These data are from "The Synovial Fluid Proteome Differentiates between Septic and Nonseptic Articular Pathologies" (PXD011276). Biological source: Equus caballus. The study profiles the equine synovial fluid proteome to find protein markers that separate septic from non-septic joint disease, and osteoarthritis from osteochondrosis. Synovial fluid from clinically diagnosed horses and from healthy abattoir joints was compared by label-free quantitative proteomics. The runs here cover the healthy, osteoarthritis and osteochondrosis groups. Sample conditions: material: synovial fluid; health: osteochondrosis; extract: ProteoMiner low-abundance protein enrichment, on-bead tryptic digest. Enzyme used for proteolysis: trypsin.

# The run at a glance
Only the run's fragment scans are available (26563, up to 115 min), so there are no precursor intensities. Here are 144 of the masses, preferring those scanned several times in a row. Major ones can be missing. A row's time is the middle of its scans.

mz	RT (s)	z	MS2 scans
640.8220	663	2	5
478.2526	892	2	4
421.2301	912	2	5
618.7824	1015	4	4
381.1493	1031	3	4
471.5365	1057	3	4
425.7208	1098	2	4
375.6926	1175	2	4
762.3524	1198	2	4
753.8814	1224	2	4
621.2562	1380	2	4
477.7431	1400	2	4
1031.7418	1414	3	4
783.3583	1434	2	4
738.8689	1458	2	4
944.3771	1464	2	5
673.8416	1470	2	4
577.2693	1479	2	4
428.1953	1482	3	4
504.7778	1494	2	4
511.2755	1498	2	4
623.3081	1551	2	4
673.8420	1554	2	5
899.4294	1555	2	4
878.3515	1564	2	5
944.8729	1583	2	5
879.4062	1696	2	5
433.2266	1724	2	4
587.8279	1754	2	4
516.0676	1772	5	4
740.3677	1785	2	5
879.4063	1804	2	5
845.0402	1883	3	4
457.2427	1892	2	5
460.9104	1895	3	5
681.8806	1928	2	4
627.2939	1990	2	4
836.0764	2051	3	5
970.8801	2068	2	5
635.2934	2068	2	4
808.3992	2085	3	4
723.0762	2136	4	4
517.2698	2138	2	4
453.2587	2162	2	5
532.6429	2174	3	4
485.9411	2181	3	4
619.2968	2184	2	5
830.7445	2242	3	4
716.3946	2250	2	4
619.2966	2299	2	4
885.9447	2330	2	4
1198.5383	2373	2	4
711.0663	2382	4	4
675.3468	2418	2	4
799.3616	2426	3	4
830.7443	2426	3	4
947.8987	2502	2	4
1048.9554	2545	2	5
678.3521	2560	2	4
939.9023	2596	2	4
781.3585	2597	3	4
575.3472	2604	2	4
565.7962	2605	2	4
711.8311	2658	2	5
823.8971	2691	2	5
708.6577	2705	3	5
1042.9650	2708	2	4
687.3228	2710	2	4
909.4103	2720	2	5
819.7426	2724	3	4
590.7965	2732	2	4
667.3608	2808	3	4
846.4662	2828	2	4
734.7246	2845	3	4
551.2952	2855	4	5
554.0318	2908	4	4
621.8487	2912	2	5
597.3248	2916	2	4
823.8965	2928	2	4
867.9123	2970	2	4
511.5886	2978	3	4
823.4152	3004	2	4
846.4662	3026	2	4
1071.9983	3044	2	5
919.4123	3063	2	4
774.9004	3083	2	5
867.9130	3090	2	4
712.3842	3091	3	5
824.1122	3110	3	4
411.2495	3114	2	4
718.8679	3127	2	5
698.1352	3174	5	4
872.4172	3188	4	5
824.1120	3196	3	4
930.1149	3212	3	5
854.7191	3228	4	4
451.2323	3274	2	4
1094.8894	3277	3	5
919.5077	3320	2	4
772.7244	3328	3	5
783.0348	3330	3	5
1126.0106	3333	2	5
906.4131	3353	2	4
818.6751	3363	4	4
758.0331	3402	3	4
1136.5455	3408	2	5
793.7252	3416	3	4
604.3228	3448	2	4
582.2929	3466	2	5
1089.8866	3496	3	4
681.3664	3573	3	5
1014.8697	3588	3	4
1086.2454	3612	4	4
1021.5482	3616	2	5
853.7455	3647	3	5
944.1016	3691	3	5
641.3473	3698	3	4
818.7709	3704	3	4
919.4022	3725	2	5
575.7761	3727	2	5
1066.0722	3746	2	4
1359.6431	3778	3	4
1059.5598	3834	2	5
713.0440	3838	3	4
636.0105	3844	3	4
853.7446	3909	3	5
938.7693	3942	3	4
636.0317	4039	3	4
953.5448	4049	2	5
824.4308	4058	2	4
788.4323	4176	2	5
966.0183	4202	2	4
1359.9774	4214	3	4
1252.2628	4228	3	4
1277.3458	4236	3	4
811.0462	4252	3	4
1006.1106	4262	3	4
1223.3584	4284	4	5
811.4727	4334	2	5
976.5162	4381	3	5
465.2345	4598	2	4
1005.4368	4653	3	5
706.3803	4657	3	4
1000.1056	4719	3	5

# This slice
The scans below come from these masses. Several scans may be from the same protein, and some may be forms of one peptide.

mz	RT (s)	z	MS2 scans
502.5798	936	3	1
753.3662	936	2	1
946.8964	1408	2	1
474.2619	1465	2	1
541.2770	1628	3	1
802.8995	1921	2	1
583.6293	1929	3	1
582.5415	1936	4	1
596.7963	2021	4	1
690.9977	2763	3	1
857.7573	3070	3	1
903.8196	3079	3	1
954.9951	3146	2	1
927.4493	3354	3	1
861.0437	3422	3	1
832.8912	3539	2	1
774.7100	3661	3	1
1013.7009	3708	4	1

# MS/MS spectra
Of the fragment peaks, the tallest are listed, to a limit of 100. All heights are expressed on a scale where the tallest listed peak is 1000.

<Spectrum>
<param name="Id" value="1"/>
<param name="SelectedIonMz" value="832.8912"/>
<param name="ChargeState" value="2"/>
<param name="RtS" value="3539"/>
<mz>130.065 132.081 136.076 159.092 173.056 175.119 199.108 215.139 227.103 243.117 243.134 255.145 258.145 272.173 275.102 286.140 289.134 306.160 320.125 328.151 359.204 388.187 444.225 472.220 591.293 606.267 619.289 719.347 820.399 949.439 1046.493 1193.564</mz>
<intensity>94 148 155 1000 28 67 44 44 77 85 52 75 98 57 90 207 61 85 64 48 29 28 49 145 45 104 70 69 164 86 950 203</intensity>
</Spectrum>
Identified fragments:
175.119	y1 +R
272.173	y2 +P
359.204	y3 +S
606.267	y5 +SC(cam)
719.347	y6 +I
820.399	y7 +T
949.439	y8 +E
1046.493	y9 +P
1193.564	y10 +F
173.056	b2 +DG
286.140	b3 +L
472.220	b4 +W
619.289	b5 +F
255.145	y2-NH3
258.145	a3
444.225	a4
591.293	a5
199.108	int. PE-CO
215.139	int. TI
227.103	int. PE
328.151	int. PET
159.092	imm. W
Best hit: DGLWFPETISC(cam)SPR (99%)

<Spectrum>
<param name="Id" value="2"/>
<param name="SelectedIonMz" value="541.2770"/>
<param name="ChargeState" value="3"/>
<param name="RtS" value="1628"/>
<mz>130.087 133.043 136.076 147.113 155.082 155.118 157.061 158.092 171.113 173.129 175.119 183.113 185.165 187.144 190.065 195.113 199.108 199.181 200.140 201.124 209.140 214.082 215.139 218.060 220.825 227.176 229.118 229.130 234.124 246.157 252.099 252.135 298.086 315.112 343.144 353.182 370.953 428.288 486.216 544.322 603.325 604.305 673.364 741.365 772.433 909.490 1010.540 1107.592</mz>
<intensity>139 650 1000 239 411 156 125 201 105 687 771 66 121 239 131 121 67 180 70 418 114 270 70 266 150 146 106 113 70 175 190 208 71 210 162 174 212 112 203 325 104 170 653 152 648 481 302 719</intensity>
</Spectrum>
Identified fragments:
175.119	y1 +R
246.157	y2 +A
544.322	y5 +NAI
673.364	y6 +E
772.433	y7 +V
909.490	y8 +H
1010.540	y9 +T
1107.592	y10 +P
201.124	b2 +IS
158.092	y1-NH3
229.130	y2-NH3
183.113	b2-H2O
343.144	b3-H2O
173.129	a2
155.082	int. GP
171.113	int. PT-CO
190.065	int. C(cam)G-CO
195.113	int. PP
199.108	int. PT
218.060	int. C(cam)G
229.118	int. VE
252.135	int. GPP
315.112	int. C(cam)GP
353.182	int. GPPT
133.043	imm. C(cam)
Best hit: ISC(cam)GPPTHVENAIAR (99%)

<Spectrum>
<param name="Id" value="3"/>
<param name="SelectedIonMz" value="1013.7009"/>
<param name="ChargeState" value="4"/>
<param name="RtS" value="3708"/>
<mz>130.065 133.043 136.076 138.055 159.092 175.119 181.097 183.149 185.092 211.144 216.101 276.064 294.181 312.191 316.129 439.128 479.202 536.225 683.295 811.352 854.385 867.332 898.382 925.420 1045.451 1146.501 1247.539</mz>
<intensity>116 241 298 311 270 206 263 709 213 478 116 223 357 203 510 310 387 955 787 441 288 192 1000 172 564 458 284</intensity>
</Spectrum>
Identified fragments:
175.119	y1 +R
479.202	y4 +SC(cam)G
536.225	y5 +G
683.295	y6 +F
811.352	y7 +Q
898.382	y8 +S
1045.451	y9 +F
1146.501	y10 +T
1247.539	y11 +T
316.129	b2 +WE
867.332	b6
183.149	int. PL-CO
211.144	int. PL
276.064	int. C(cam)D
294.181	int. PLT-H2O
312.191	int. PLT
439.128	int. YC(cam)D
133.043	imm. C(cam)
136.076	imm. Y
159.092	imm. W
Best hit: WEYC(cam)DISAC(cam)SALDVAGPKEDPTEPLTTFSQFGSC(cam)GR (90%)

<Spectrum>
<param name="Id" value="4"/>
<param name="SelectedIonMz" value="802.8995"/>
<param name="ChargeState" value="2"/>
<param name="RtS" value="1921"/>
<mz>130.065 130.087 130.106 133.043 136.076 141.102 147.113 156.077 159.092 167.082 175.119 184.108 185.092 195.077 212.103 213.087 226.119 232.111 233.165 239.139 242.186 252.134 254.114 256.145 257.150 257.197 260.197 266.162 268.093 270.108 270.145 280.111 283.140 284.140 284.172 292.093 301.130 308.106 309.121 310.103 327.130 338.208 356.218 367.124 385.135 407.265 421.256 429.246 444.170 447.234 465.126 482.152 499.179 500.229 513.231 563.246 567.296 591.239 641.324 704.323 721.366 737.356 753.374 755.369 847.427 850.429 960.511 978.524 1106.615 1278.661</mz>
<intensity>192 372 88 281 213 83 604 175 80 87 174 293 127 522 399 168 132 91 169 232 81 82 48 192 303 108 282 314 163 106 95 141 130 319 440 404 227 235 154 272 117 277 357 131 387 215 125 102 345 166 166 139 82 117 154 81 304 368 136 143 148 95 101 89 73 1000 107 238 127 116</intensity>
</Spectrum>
Identified fragments:
147.113	y1 +K
260.197	y2 +I
407.265	y3 +F
567.296	y4 +C(cam)
753.374	y5 +W
850.429	y6 +P
978.524	y7 +K
1106.615	y8 +K
1278.661	y10 +GD
212.103	b2 +NP
327.130	b3 +D
499.179	b5 +GD
755.369	b7 +KK
130.087	y1-NH3
242.186	y2-H2O
195.077	b2-NH3
309.121	b3-H2O
310.103	b3-NH3
367.124	b4-NH3
482.152	b5-NH3
737.356	b7-H2O
184.108	a2
270.108	int. PDG
385.135	int. PDGD
429.246	int. GDKK
444.170	int. PWC(cam)
513.231	int. PDGDK
591.239	int. PWC(cam)F
641.324	int. PDGDKK
704.323	int. PWC(cam)FI
133.043	imm. C(cam)
159.092	imm. W
Best hit: NPDGDKKPWC(cam)FIK (99%)

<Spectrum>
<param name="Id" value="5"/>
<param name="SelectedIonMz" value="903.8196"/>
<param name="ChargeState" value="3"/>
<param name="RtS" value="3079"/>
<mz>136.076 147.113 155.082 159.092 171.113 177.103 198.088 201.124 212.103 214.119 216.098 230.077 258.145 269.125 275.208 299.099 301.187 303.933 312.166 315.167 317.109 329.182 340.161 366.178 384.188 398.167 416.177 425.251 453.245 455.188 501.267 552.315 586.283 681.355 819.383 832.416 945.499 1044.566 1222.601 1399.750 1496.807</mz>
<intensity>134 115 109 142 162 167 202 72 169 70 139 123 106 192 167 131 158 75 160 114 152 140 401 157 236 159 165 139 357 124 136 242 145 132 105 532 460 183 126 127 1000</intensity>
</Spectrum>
Identified fragments:
147.113	y1 +K
275.208	y2 +K
832.416	y7
945.499	y8 +L
1044.566	y9 +V
1399.750	y14
1496.807	y15 +P
201.124	b2 +LS
586.283	b7
501.267	y4-NH3
315.167	y5-H2O²⁺
681.355	b8-H2O
155.082	int. PG
171.113	int. GL
198.088	int. GSA-H2O
212.103	int. PGG
214.119	int. GGV
216.098	int. GSA
230.077	int. DGG
258.145	int. GLS
269.125	int. PGGG
317.109	int. SDGG
329.182	int. GSAI
340.161	int. PGGGA
453.245	int. PGGGAL
Best hit: LSDGGVGLSVGSAIPGGGALVLGQEQDKK (90%)

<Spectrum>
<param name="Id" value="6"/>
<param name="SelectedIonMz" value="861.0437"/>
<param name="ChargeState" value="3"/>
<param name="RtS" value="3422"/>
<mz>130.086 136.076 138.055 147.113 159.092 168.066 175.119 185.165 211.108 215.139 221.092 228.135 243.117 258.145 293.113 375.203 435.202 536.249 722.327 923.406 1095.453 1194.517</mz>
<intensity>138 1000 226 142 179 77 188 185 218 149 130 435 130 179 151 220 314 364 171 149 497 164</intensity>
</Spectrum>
Identified fragments:
147.113	y1 +K
435.202	y3 +C(cam)Q
536.249	y4 +T
722.327	y5 +W
923.406	y7 +NS
1095.453	y9 +GD
1194.517	y10 +V
228.135	b2 +VQ
375.203	b3 +F
130.086	y1-NH3
258.145	y2-NH3
211.108	b2-NH3
221.092	int. GY
293.113	int. YE
136.076	imm. Y
159.092	imm. W
Best hit: VQFFC(cam)NEGYELVGDNSWTC(cam)QK (90%)

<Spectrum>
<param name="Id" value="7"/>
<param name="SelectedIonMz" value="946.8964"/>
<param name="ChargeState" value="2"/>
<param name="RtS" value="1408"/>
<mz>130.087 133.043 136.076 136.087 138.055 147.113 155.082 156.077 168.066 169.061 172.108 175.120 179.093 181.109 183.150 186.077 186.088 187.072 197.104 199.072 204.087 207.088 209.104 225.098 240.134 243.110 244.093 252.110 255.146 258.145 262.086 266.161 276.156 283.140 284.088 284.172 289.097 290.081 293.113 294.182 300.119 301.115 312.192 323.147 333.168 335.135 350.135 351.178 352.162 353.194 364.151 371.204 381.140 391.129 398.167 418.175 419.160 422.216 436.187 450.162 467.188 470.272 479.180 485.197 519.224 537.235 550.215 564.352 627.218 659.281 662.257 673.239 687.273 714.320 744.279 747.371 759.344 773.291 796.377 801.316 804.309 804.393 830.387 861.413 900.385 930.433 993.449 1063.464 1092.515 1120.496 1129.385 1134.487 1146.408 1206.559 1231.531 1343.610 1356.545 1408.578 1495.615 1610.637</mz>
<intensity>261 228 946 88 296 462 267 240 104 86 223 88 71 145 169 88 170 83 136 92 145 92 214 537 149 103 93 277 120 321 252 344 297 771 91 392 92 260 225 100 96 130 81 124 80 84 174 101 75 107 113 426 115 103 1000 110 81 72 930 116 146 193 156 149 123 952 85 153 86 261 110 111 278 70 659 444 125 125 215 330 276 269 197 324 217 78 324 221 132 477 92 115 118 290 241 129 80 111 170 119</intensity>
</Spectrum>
Identified fragments:
147.113	y1 +K
276.156	y2 +E
436.187	y3 +C(cam)
537.235	y4 +T
747.371	y6 +PL
804.393	y7 +G
861.413	y8 +G
1063.464	y10 +DS
1120.496	y11 +G
1408.578	y13 +C(cam)Q
1495.615	y14 +S
1610.637	y15 +D
155.082	b2 +PG
283.140	b3 +Q
398.167	b4 +D
485.197	b5 +S
773.291	b7 +C(cam)Q
1146.408	b12
1356.545	b14 +PL
130.087	y1-NH3
258.145	y2-H2O
418.175	y3-H2O
419.160	y3-NH3
519.224	y4-H2O
930.433	y9-H2O
1231.531	y12-NH3
381.140	b4-NH3
467.188	b5-H2O
627.218	b6-H2O
1129.385	b12-NH3
255.146	a3
186.088	int. GQ
244.093	int. QD
262.086	int. TC(cam)
289.097	int. C(cam)Q
290.081	int. C(cam)E
294.182	int. PLT-H2O
301.115	int. GQD
312.192	int. PLT
391.129	int. TC(cam)E
133.043	imm. C(cam)
Best hit: PGQDSC(cam)QGDSGGPLTC(cam)EK (99%)

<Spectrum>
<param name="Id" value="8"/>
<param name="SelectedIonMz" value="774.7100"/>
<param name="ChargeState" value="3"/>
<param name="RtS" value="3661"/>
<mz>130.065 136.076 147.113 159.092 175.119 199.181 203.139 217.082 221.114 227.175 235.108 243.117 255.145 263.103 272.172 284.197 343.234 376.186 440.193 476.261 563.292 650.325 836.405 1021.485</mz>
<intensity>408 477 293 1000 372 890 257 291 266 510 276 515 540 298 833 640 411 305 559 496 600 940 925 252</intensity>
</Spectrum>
Identified fragments:
175.119	y1 +R
272.172	y2 +P
476.261	y4 +GF
563.292	y5 +S
650.325	y6 +S
836.405	y7 +W
1021.485	y9 +GQ
227.175	b2 +LL
284.197	b3 +G
255.145	y2-NH3
199.181	a2
217.082	int. SE
159.092	imm. W
Best hit: LLGLSEITC(cam)EANGQWSSGFPR (90%)

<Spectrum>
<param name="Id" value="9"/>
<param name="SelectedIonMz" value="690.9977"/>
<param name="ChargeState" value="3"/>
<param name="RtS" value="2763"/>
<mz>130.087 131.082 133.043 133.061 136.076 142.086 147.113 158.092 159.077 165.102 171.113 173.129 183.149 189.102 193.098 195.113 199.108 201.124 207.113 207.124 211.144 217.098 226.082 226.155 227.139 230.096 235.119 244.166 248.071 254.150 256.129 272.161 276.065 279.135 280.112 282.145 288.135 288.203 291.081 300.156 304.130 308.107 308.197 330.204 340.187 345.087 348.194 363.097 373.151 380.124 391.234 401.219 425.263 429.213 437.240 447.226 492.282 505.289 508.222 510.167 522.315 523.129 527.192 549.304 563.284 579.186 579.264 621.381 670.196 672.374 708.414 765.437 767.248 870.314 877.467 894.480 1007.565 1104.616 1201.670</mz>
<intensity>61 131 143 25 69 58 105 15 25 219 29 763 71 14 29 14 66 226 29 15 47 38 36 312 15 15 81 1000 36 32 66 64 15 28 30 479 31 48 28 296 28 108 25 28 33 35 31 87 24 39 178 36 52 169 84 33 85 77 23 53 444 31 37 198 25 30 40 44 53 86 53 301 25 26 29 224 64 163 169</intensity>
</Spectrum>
Identified fragments:
288.203	y2 +LR
425.263	y3 +H
522.315	y4 +P
621.381	y5 +V
708.414	y6 +S
765.437	y7 +G
894.480	y8 +E
1007.565	y9 +L
1104.616	y10 +P
1201.670	y11 +P
201.124	b2 +SI
348.194	b3 +F
508.222	b4 +C(cam)
870.314	b7 +SDC(cam)
158.092	y1-NH3
505.289	y4-NH3
173.129	a2
282.145	int. LEG-H2O
300.156	int. LEG
308.197	int. PPL
340.187	int. PLE
345.087	int. C(cam)SD-H2O
363.097	int. C(cam)SD
437.240	int. PPLE
510.167	int. FC(cam)SD
523.129	int. C(cam)SDC(cam)
133.043	imm. C(cam)
Best hit: SIFC(cam)SDC(cam)PPLEGSVPHLR (99%)

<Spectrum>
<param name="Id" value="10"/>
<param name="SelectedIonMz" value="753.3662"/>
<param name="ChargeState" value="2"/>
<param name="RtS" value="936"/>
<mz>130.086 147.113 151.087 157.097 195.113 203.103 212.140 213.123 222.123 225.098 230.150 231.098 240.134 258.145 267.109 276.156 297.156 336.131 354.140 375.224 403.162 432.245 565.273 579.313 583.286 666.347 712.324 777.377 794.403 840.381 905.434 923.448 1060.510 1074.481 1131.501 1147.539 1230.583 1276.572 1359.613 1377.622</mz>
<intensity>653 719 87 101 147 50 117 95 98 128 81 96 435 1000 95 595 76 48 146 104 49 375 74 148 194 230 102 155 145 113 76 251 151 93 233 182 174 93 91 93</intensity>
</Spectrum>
Identified fragments:
147.113	y1 +K
276.156	y2 +E
375.224	y3 +V
432.245	y4 +G
579.313	y5 +F
666.347	y6 +S
794.403	y7 +Q
923.448	y8 +E
1060.510	y9 +H
1147.539	y10 +S
1276.572	y11 +E
1377.622	y12 +T
230.150	b2 +KT
583.286	b5 +ESH
712.324	b6 +E
840.381	b7 +Q
1074.481	b9 +SF
1131.501	b10 +G
1230.583	b11 +V
1359.613	b12 +E
130.086	y1-NH3
258.145	y2-H2O
777.377	y7-NH3
905.434	y8-H2O
212.140	b2-H2O
213.123	b2-NH3
565.273	b5-H2O
157.097	int. GV
203.103	int. TE-CO
225.098	int. SH
231.098	int. TE
267.109	int. HE
336.131	int. ESH-H2O
354.140	int. ESH
Best hit: KTESHEQSFGVEK (99%)

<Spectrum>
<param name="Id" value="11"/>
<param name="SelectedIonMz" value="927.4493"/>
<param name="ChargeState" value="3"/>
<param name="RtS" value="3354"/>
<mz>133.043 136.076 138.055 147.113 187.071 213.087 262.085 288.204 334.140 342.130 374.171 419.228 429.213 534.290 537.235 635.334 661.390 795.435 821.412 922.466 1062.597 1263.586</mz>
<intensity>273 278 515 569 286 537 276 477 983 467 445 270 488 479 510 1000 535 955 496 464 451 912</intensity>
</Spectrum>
Identified fragments:
147.113	y1 +K
534.290	y5
635.334	y6 +T
821.412	y7 +W
922.466	y8 +T
1263.586	y11 +PDE
187.071	b2 +EG
334.140	b3 +F
429.213	b4-H2O
213.087	int. PD
262.085	int. TC(cam)
342.130	int. PDE
133.043	imm. C(cam)
Best hit: EGFLLQGQGVITC(cam)NPDETWTQTSAK (90%)

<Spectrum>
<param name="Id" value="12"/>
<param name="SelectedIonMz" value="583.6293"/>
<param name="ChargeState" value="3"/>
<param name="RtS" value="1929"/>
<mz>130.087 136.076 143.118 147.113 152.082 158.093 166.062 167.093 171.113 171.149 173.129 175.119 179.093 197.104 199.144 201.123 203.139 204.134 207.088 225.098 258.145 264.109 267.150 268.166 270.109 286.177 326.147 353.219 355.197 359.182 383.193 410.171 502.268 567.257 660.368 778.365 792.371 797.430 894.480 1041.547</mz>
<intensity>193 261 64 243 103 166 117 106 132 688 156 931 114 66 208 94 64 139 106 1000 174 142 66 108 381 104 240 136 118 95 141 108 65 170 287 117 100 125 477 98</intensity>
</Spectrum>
Identified fragments:
175.119	y1 +R
660.368	y6
797.430	y7 +H
894.480	y8 +P
1041.547	y9 +F
225.098	b2 +SH
326.147	b3 +T
158.093	y1-NH3
207.088	b2-H2O
197.104	a2
171.149	int. VV-CO
173.129	int. TV-CO
199.144	int. VV
201.123	int. TV
270.109	int. PGD
383.193	int. PGDL
Best hit: SHTPGDLFPHGETVVR (90%)

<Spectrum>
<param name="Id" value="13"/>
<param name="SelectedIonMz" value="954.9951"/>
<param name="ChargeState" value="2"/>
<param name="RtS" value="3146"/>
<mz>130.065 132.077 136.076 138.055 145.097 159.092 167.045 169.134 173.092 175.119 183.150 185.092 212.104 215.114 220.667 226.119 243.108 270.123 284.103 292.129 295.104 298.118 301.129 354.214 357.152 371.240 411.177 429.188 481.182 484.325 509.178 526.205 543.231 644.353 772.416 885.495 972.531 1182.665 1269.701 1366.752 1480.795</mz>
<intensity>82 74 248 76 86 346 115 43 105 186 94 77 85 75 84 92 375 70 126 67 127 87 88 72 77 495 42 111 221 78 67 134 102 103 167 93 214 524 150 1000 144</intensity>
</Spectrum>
Identified fragments:
175.119	y1 +R
371.240	y3 +PV
484.325	y4 +I
644.353	y5 +C(cam)
772.416	y6 +Q
885.495	y7 +I
972.531	y8 +S
1182.665	y10 +PL
1269.701	y11 +S
1366.752	y12 +P
1480.795	y13 +N
243.108	b3 +GGQ
429.188	b4 +W
543.231	b5 +N
354.214	y3-NH3
411.177	b4-H2O
526.205	b5-NH3
215.114	a3
185.092	int. PS
212.104	int. NP
301.129	int. WN
159.092	imm. W
Best hit: GGQWNPSPLSIQC(cam)IPVR (99%)

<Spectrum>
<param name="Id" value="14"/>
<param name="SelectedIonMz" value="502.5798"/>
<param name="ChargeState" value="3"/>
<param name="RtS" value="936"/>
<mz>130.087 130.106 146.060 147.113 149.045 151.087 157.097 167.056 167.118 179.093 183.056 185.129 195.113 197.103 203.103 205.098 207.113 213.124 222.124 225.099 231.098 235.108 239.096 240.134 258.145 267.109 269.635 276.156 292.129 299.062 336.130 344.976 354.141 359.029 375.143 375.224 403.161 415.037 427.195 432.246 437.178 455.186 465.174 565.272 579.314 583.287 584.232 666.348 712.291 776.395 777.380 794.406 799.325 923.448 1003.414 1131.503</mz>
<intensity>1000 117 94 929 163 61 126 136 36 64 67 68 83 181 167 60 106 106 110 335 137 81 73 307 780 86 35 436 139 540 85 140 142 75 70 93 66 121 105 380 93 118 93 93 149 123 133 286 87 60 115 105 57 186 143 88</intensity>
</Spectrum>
The same neutral mass as scan 10, at another charge and at about the same time. Shared peaks include scan 10's y1, y2, y3, y4, y5, y6, y7 and y8.
Identified fragments:
147.113	y1 +K
276.156	y2 +E
375.224	y3 +V
432.246	y4 +G
579.314	y5 +F
666.348	y6 +S
794.406	y7 +Q
923.448	y8 +E
583.287	b5
1131.503	b10
130.087	y1-NH3
258.145	y2-H2O
776.395	y7-H2O
777.380	y7-NH3
213.124	b2-NH3
565.272	b5-H2O
157.097	int. GV
197.103	int. SH-CO
203.103	int. TE-CO
205.098	int. FG
207.113	int. SF-CO
225.099	int. SH
231.098	int. TE
235.108	int. SF
267.109	int. HE
292.129	int. SFG
336.130	int. ESH-H2O
354.141	int. ESH
455.186	int. TESH
Best hit: KTESHEQSFGVEK (99%)

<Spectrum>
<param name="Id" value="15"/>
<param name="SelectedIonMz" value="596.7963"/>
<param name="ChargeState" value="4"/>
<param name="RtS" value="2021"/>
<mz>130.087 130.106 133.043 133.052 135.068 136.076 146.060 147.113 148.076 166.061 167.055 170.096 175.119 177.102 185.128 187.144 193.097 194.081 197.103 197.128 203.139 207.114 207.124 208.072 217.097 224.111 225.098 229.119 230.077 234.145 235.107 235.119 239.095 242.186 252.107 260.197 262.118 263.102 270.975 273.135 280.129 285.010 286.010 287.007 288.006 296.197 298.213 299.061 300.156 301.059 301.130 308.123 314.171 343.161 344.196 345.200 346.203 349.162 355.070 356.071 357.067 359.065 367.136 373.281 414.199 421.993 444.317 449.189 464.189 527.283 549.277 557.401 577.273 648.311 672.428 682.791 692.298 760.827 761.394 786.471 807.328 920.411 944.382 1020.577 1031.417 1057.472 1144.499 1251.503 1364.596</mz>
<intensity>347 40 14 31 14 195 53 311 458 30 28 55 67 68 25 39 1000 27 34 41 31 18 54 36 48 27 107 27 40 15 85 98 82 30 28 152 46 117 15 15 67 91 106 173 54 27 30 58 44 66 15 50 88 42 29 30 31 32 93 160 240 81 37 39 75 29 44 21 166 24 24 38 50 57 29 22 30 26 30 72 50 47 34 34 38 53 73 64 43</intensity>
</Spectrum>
Identified fragments:
147.113	y1 +K
260.197	y2 +L
373.281	y3 +L
187.144	y3²⁺
444.317	y4 +A
557.401	y5 +I
672.428	y6 +D
786.471	y7 +N
1020.577	y9 +PH
308.123	b2 +(cam)-YS
1251.503	b9
1364.596	b10 +I
682.791	b10²⁺
130.087	y1-NH3
242.186	y2-H2O
193.097	a1
280.129	a2
298.213	int. IAL
300.156	int. DIA
343.161	int. NDI
349.162	int. PHN
367.136	int. HND
414.199	int. NDIA
464.189	int. PHND
577.273	int. PHNDI
648.311	int. PHNDIA
136.076	imm. Y
Best hit: (cam)-YSHYNERDEIPHNDIALLK (65%); or another sequence or form (35%)

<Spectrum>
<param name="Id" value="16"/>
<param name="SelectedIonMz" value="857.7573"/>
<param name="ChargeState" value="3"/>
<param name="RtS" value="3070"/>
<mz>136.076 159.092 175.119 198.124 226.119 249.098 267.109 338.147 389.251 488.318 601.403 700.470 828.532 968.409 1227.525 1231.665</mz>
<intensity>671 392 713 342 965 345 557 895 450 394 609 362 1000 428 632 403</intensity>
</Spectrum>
Identified fragments:
175.119	y1 +R
389.251	y3 +IT
488.318	y4 +V
601.403	y5 +L
700.470	y6 +V
828.532	y8 +GA
1231.665	y12
267.109	b2 +EH
338.147	b3 +A
968.409	b8
249.098	b2-H2O
198.124	int. PQ-CO
226.119	int. PQ
159.092	imm. W
Best hit: EHAVTWDEPQFSDNSGAVLVITR (90%)

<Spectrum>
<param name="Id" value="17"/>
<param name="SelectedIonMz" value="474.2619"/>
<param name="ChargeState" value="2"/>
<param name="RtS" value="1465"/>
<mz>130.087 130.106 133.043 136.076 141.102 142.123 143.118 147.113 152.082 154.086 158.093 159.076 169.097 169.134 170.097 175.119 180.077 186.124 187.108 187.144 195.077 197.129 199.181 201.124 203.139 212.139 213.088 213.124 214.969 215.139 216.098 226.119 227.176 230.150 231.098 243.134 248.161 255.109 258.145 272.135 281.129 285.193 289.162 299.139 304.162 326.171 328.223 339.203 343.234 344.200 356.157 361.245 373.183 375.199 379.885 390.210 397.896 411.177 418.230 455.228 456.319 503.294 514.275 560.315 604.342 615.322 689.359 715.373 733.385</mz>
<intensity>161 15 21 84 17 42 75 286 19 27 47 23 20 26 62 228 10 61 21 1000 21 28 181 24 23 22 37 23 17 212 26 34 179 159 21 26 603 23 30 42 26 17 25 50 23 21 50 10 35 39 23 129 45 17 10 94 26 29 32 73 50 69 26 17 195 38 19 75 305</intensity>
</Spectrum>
Identified fragments:
175.119	y1 +R
289.162	y2 +N
390.210	y3 +T
503.294	y4 +I
604.342	y5 +T
733.385	y6 +E
215.139	b2 +TL
158.093	y1-NH3
272.135	y2-NH3
373.183	y3-NH3
715.373	y6-H2O
197.129	b2-H2O
326.171	b3-H2O
187.144	a2
213.088	int. ET-H2O
216.098	int. TN
231.098	int. ET
243.134	int. LE
Best hit: TLETITNR (99%)

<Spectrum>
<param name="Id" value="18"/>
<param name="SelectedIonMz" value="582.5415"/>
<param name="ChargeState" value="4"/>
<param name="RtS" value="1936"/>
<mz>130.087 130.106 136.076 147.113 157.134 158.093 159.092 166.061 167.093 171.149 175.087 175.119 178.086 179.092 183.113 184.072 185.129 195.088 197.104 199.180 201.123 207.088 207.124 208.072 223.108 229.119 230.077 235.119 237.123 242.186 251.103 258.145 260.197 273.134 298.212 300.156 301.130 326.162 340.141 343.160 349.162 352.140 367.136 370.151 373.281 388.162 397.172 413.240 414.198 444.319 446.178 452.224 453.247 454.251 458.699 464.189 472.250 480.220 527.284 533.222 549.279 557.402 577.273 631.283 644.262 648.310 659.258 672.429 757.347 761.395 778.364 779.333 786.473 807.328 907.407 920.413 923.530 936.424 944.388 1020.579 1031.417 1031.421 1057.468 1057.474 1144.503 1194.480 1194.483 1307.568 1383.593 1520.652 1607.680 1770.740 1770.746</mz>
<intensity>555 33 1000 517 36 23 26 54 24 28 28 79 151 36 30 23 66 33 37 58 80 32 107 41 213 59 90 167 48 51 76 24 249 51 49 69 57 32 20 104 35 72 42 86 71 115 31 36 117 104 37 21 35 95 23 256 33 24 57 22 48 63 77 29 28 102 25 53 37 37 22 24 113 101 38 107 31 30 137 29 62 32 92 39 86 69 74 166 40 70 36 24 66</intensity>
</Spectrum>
Identified fragments:
147.113	y1 +K
260.197	y2 +L
373.281	y3 +L
444.319	y4 +A
557.402	y5 +I
672.429	y6 +D
786.473	y7 +N
923.530	y8 +H
1020.579	y9 +P
251.103	b2 +YS
388.162	b3 +H
533.222	b8²⁺
1194.480	b9 +E
1307.568	b10 +I
1770.746	b14
130.087	y1-NH3
242.186	y2-H2O
370.151	b3-H2O
223.108	a2
157.134	int. IA-CO
185.129	int. IA
201.123	int. DI-CO
207.124	int. PH-CO
229.119	int. DI
230.077	int. ND
235.119	int. PH
273.134	int. HY-CO
298.212	int. IAL
300.156	int. DIA
301.130	int. HY
343.160	int. NDI
349.162	int. PHN
367.136	int. HND
413.240	int. DIAL
414.198	int. NDIA
464.189	int. PHND
480.220	int. HNDI
577.273	int. PHNDI
648.310	int. PHNDIA
136.076	imm. Y
Best hit: YSHYNERDEIPHNDIALLK (99%)

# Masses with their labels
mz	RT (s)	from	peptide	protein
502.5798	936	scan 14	KTESHEQSFGVEK	HABP2
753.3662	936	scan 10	KTESHEQSFGVEK	HABP2
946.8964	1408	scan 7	PGQDSC(cam)QGDSGGPLTC(cam)EK	HABP2
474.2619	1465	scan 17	TLETITNR	SVEP1
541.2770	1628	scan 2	ISC(cam)GPPTHVENAIAR	SVEP1
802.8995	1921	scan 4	NPDGDKKPWC(cam)FIK	HABP2
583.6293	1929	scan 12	SHTPGDLFPHGETVVR	SVEP1
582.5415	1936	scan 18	YSHYNERDEIPHNDIALLK	HABP2
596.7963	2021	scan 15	(cam)-YSHYNERDEIPHNDIALLK (uncertain)	HABP2, if the peptide is right
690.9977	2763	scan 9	SIFC(cam)SDC(cam)PPLEGSVPHLR	SVEP1
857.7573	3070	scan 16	EHAVTWDEPQFSDNSGAVLVITR	SVEP1
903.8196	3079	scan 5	LSDGGVGLSVGSAIPGGGALVLGQEQDKK	SVEP1
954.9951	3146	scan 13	GGQWNPSPLSIQC(cam)IPVR	SVEP1
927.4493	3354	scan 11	EGFLLQGQGVITC(cam)NPDETWTQTSAK	SVEP1
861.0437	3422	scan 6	VQFFC(cam)NEGYELVGDNSWTC(cam)QK	SVEP1
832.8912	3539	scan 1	DGLWFPETISC(cam)SPR	SVEP1
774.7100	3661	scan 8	LLGLSEITC(cam)EANGQWSSGFPR	SVEP1
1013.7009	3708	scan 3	WEYC(cam)DISAC(cam)SALDVAGPKEDPTEPLTTFSQFGSC(cam)GR	HABP2

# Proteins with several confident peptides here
- Scans 1, 2, 5, 6, 8, 9, 11, 12, 13, 16 and 17: 11 peptides of Sushi, von Willebrand factor type A, EGF and pentraxin domain-containing protein 1 (SVEP1, F6YUK8). These scans cover residues 665-703, 944-951, 1531-1559, 1624-1641, 2128-2144, 2285-2305, 3037-3057, 3165-3178, 3385-3409 and 3413-3427 of its 3570 residues.
- Scans 3, 4, 7, 10, 14 and 18: 5 peptides of Factor VII-activating protease (HABP2, A0A5F5PJC3). These scans cover residues 207-219, 227-262, 341-353, 357-375 and 459-476 of its 519 residues. Scan 15 may belong here too.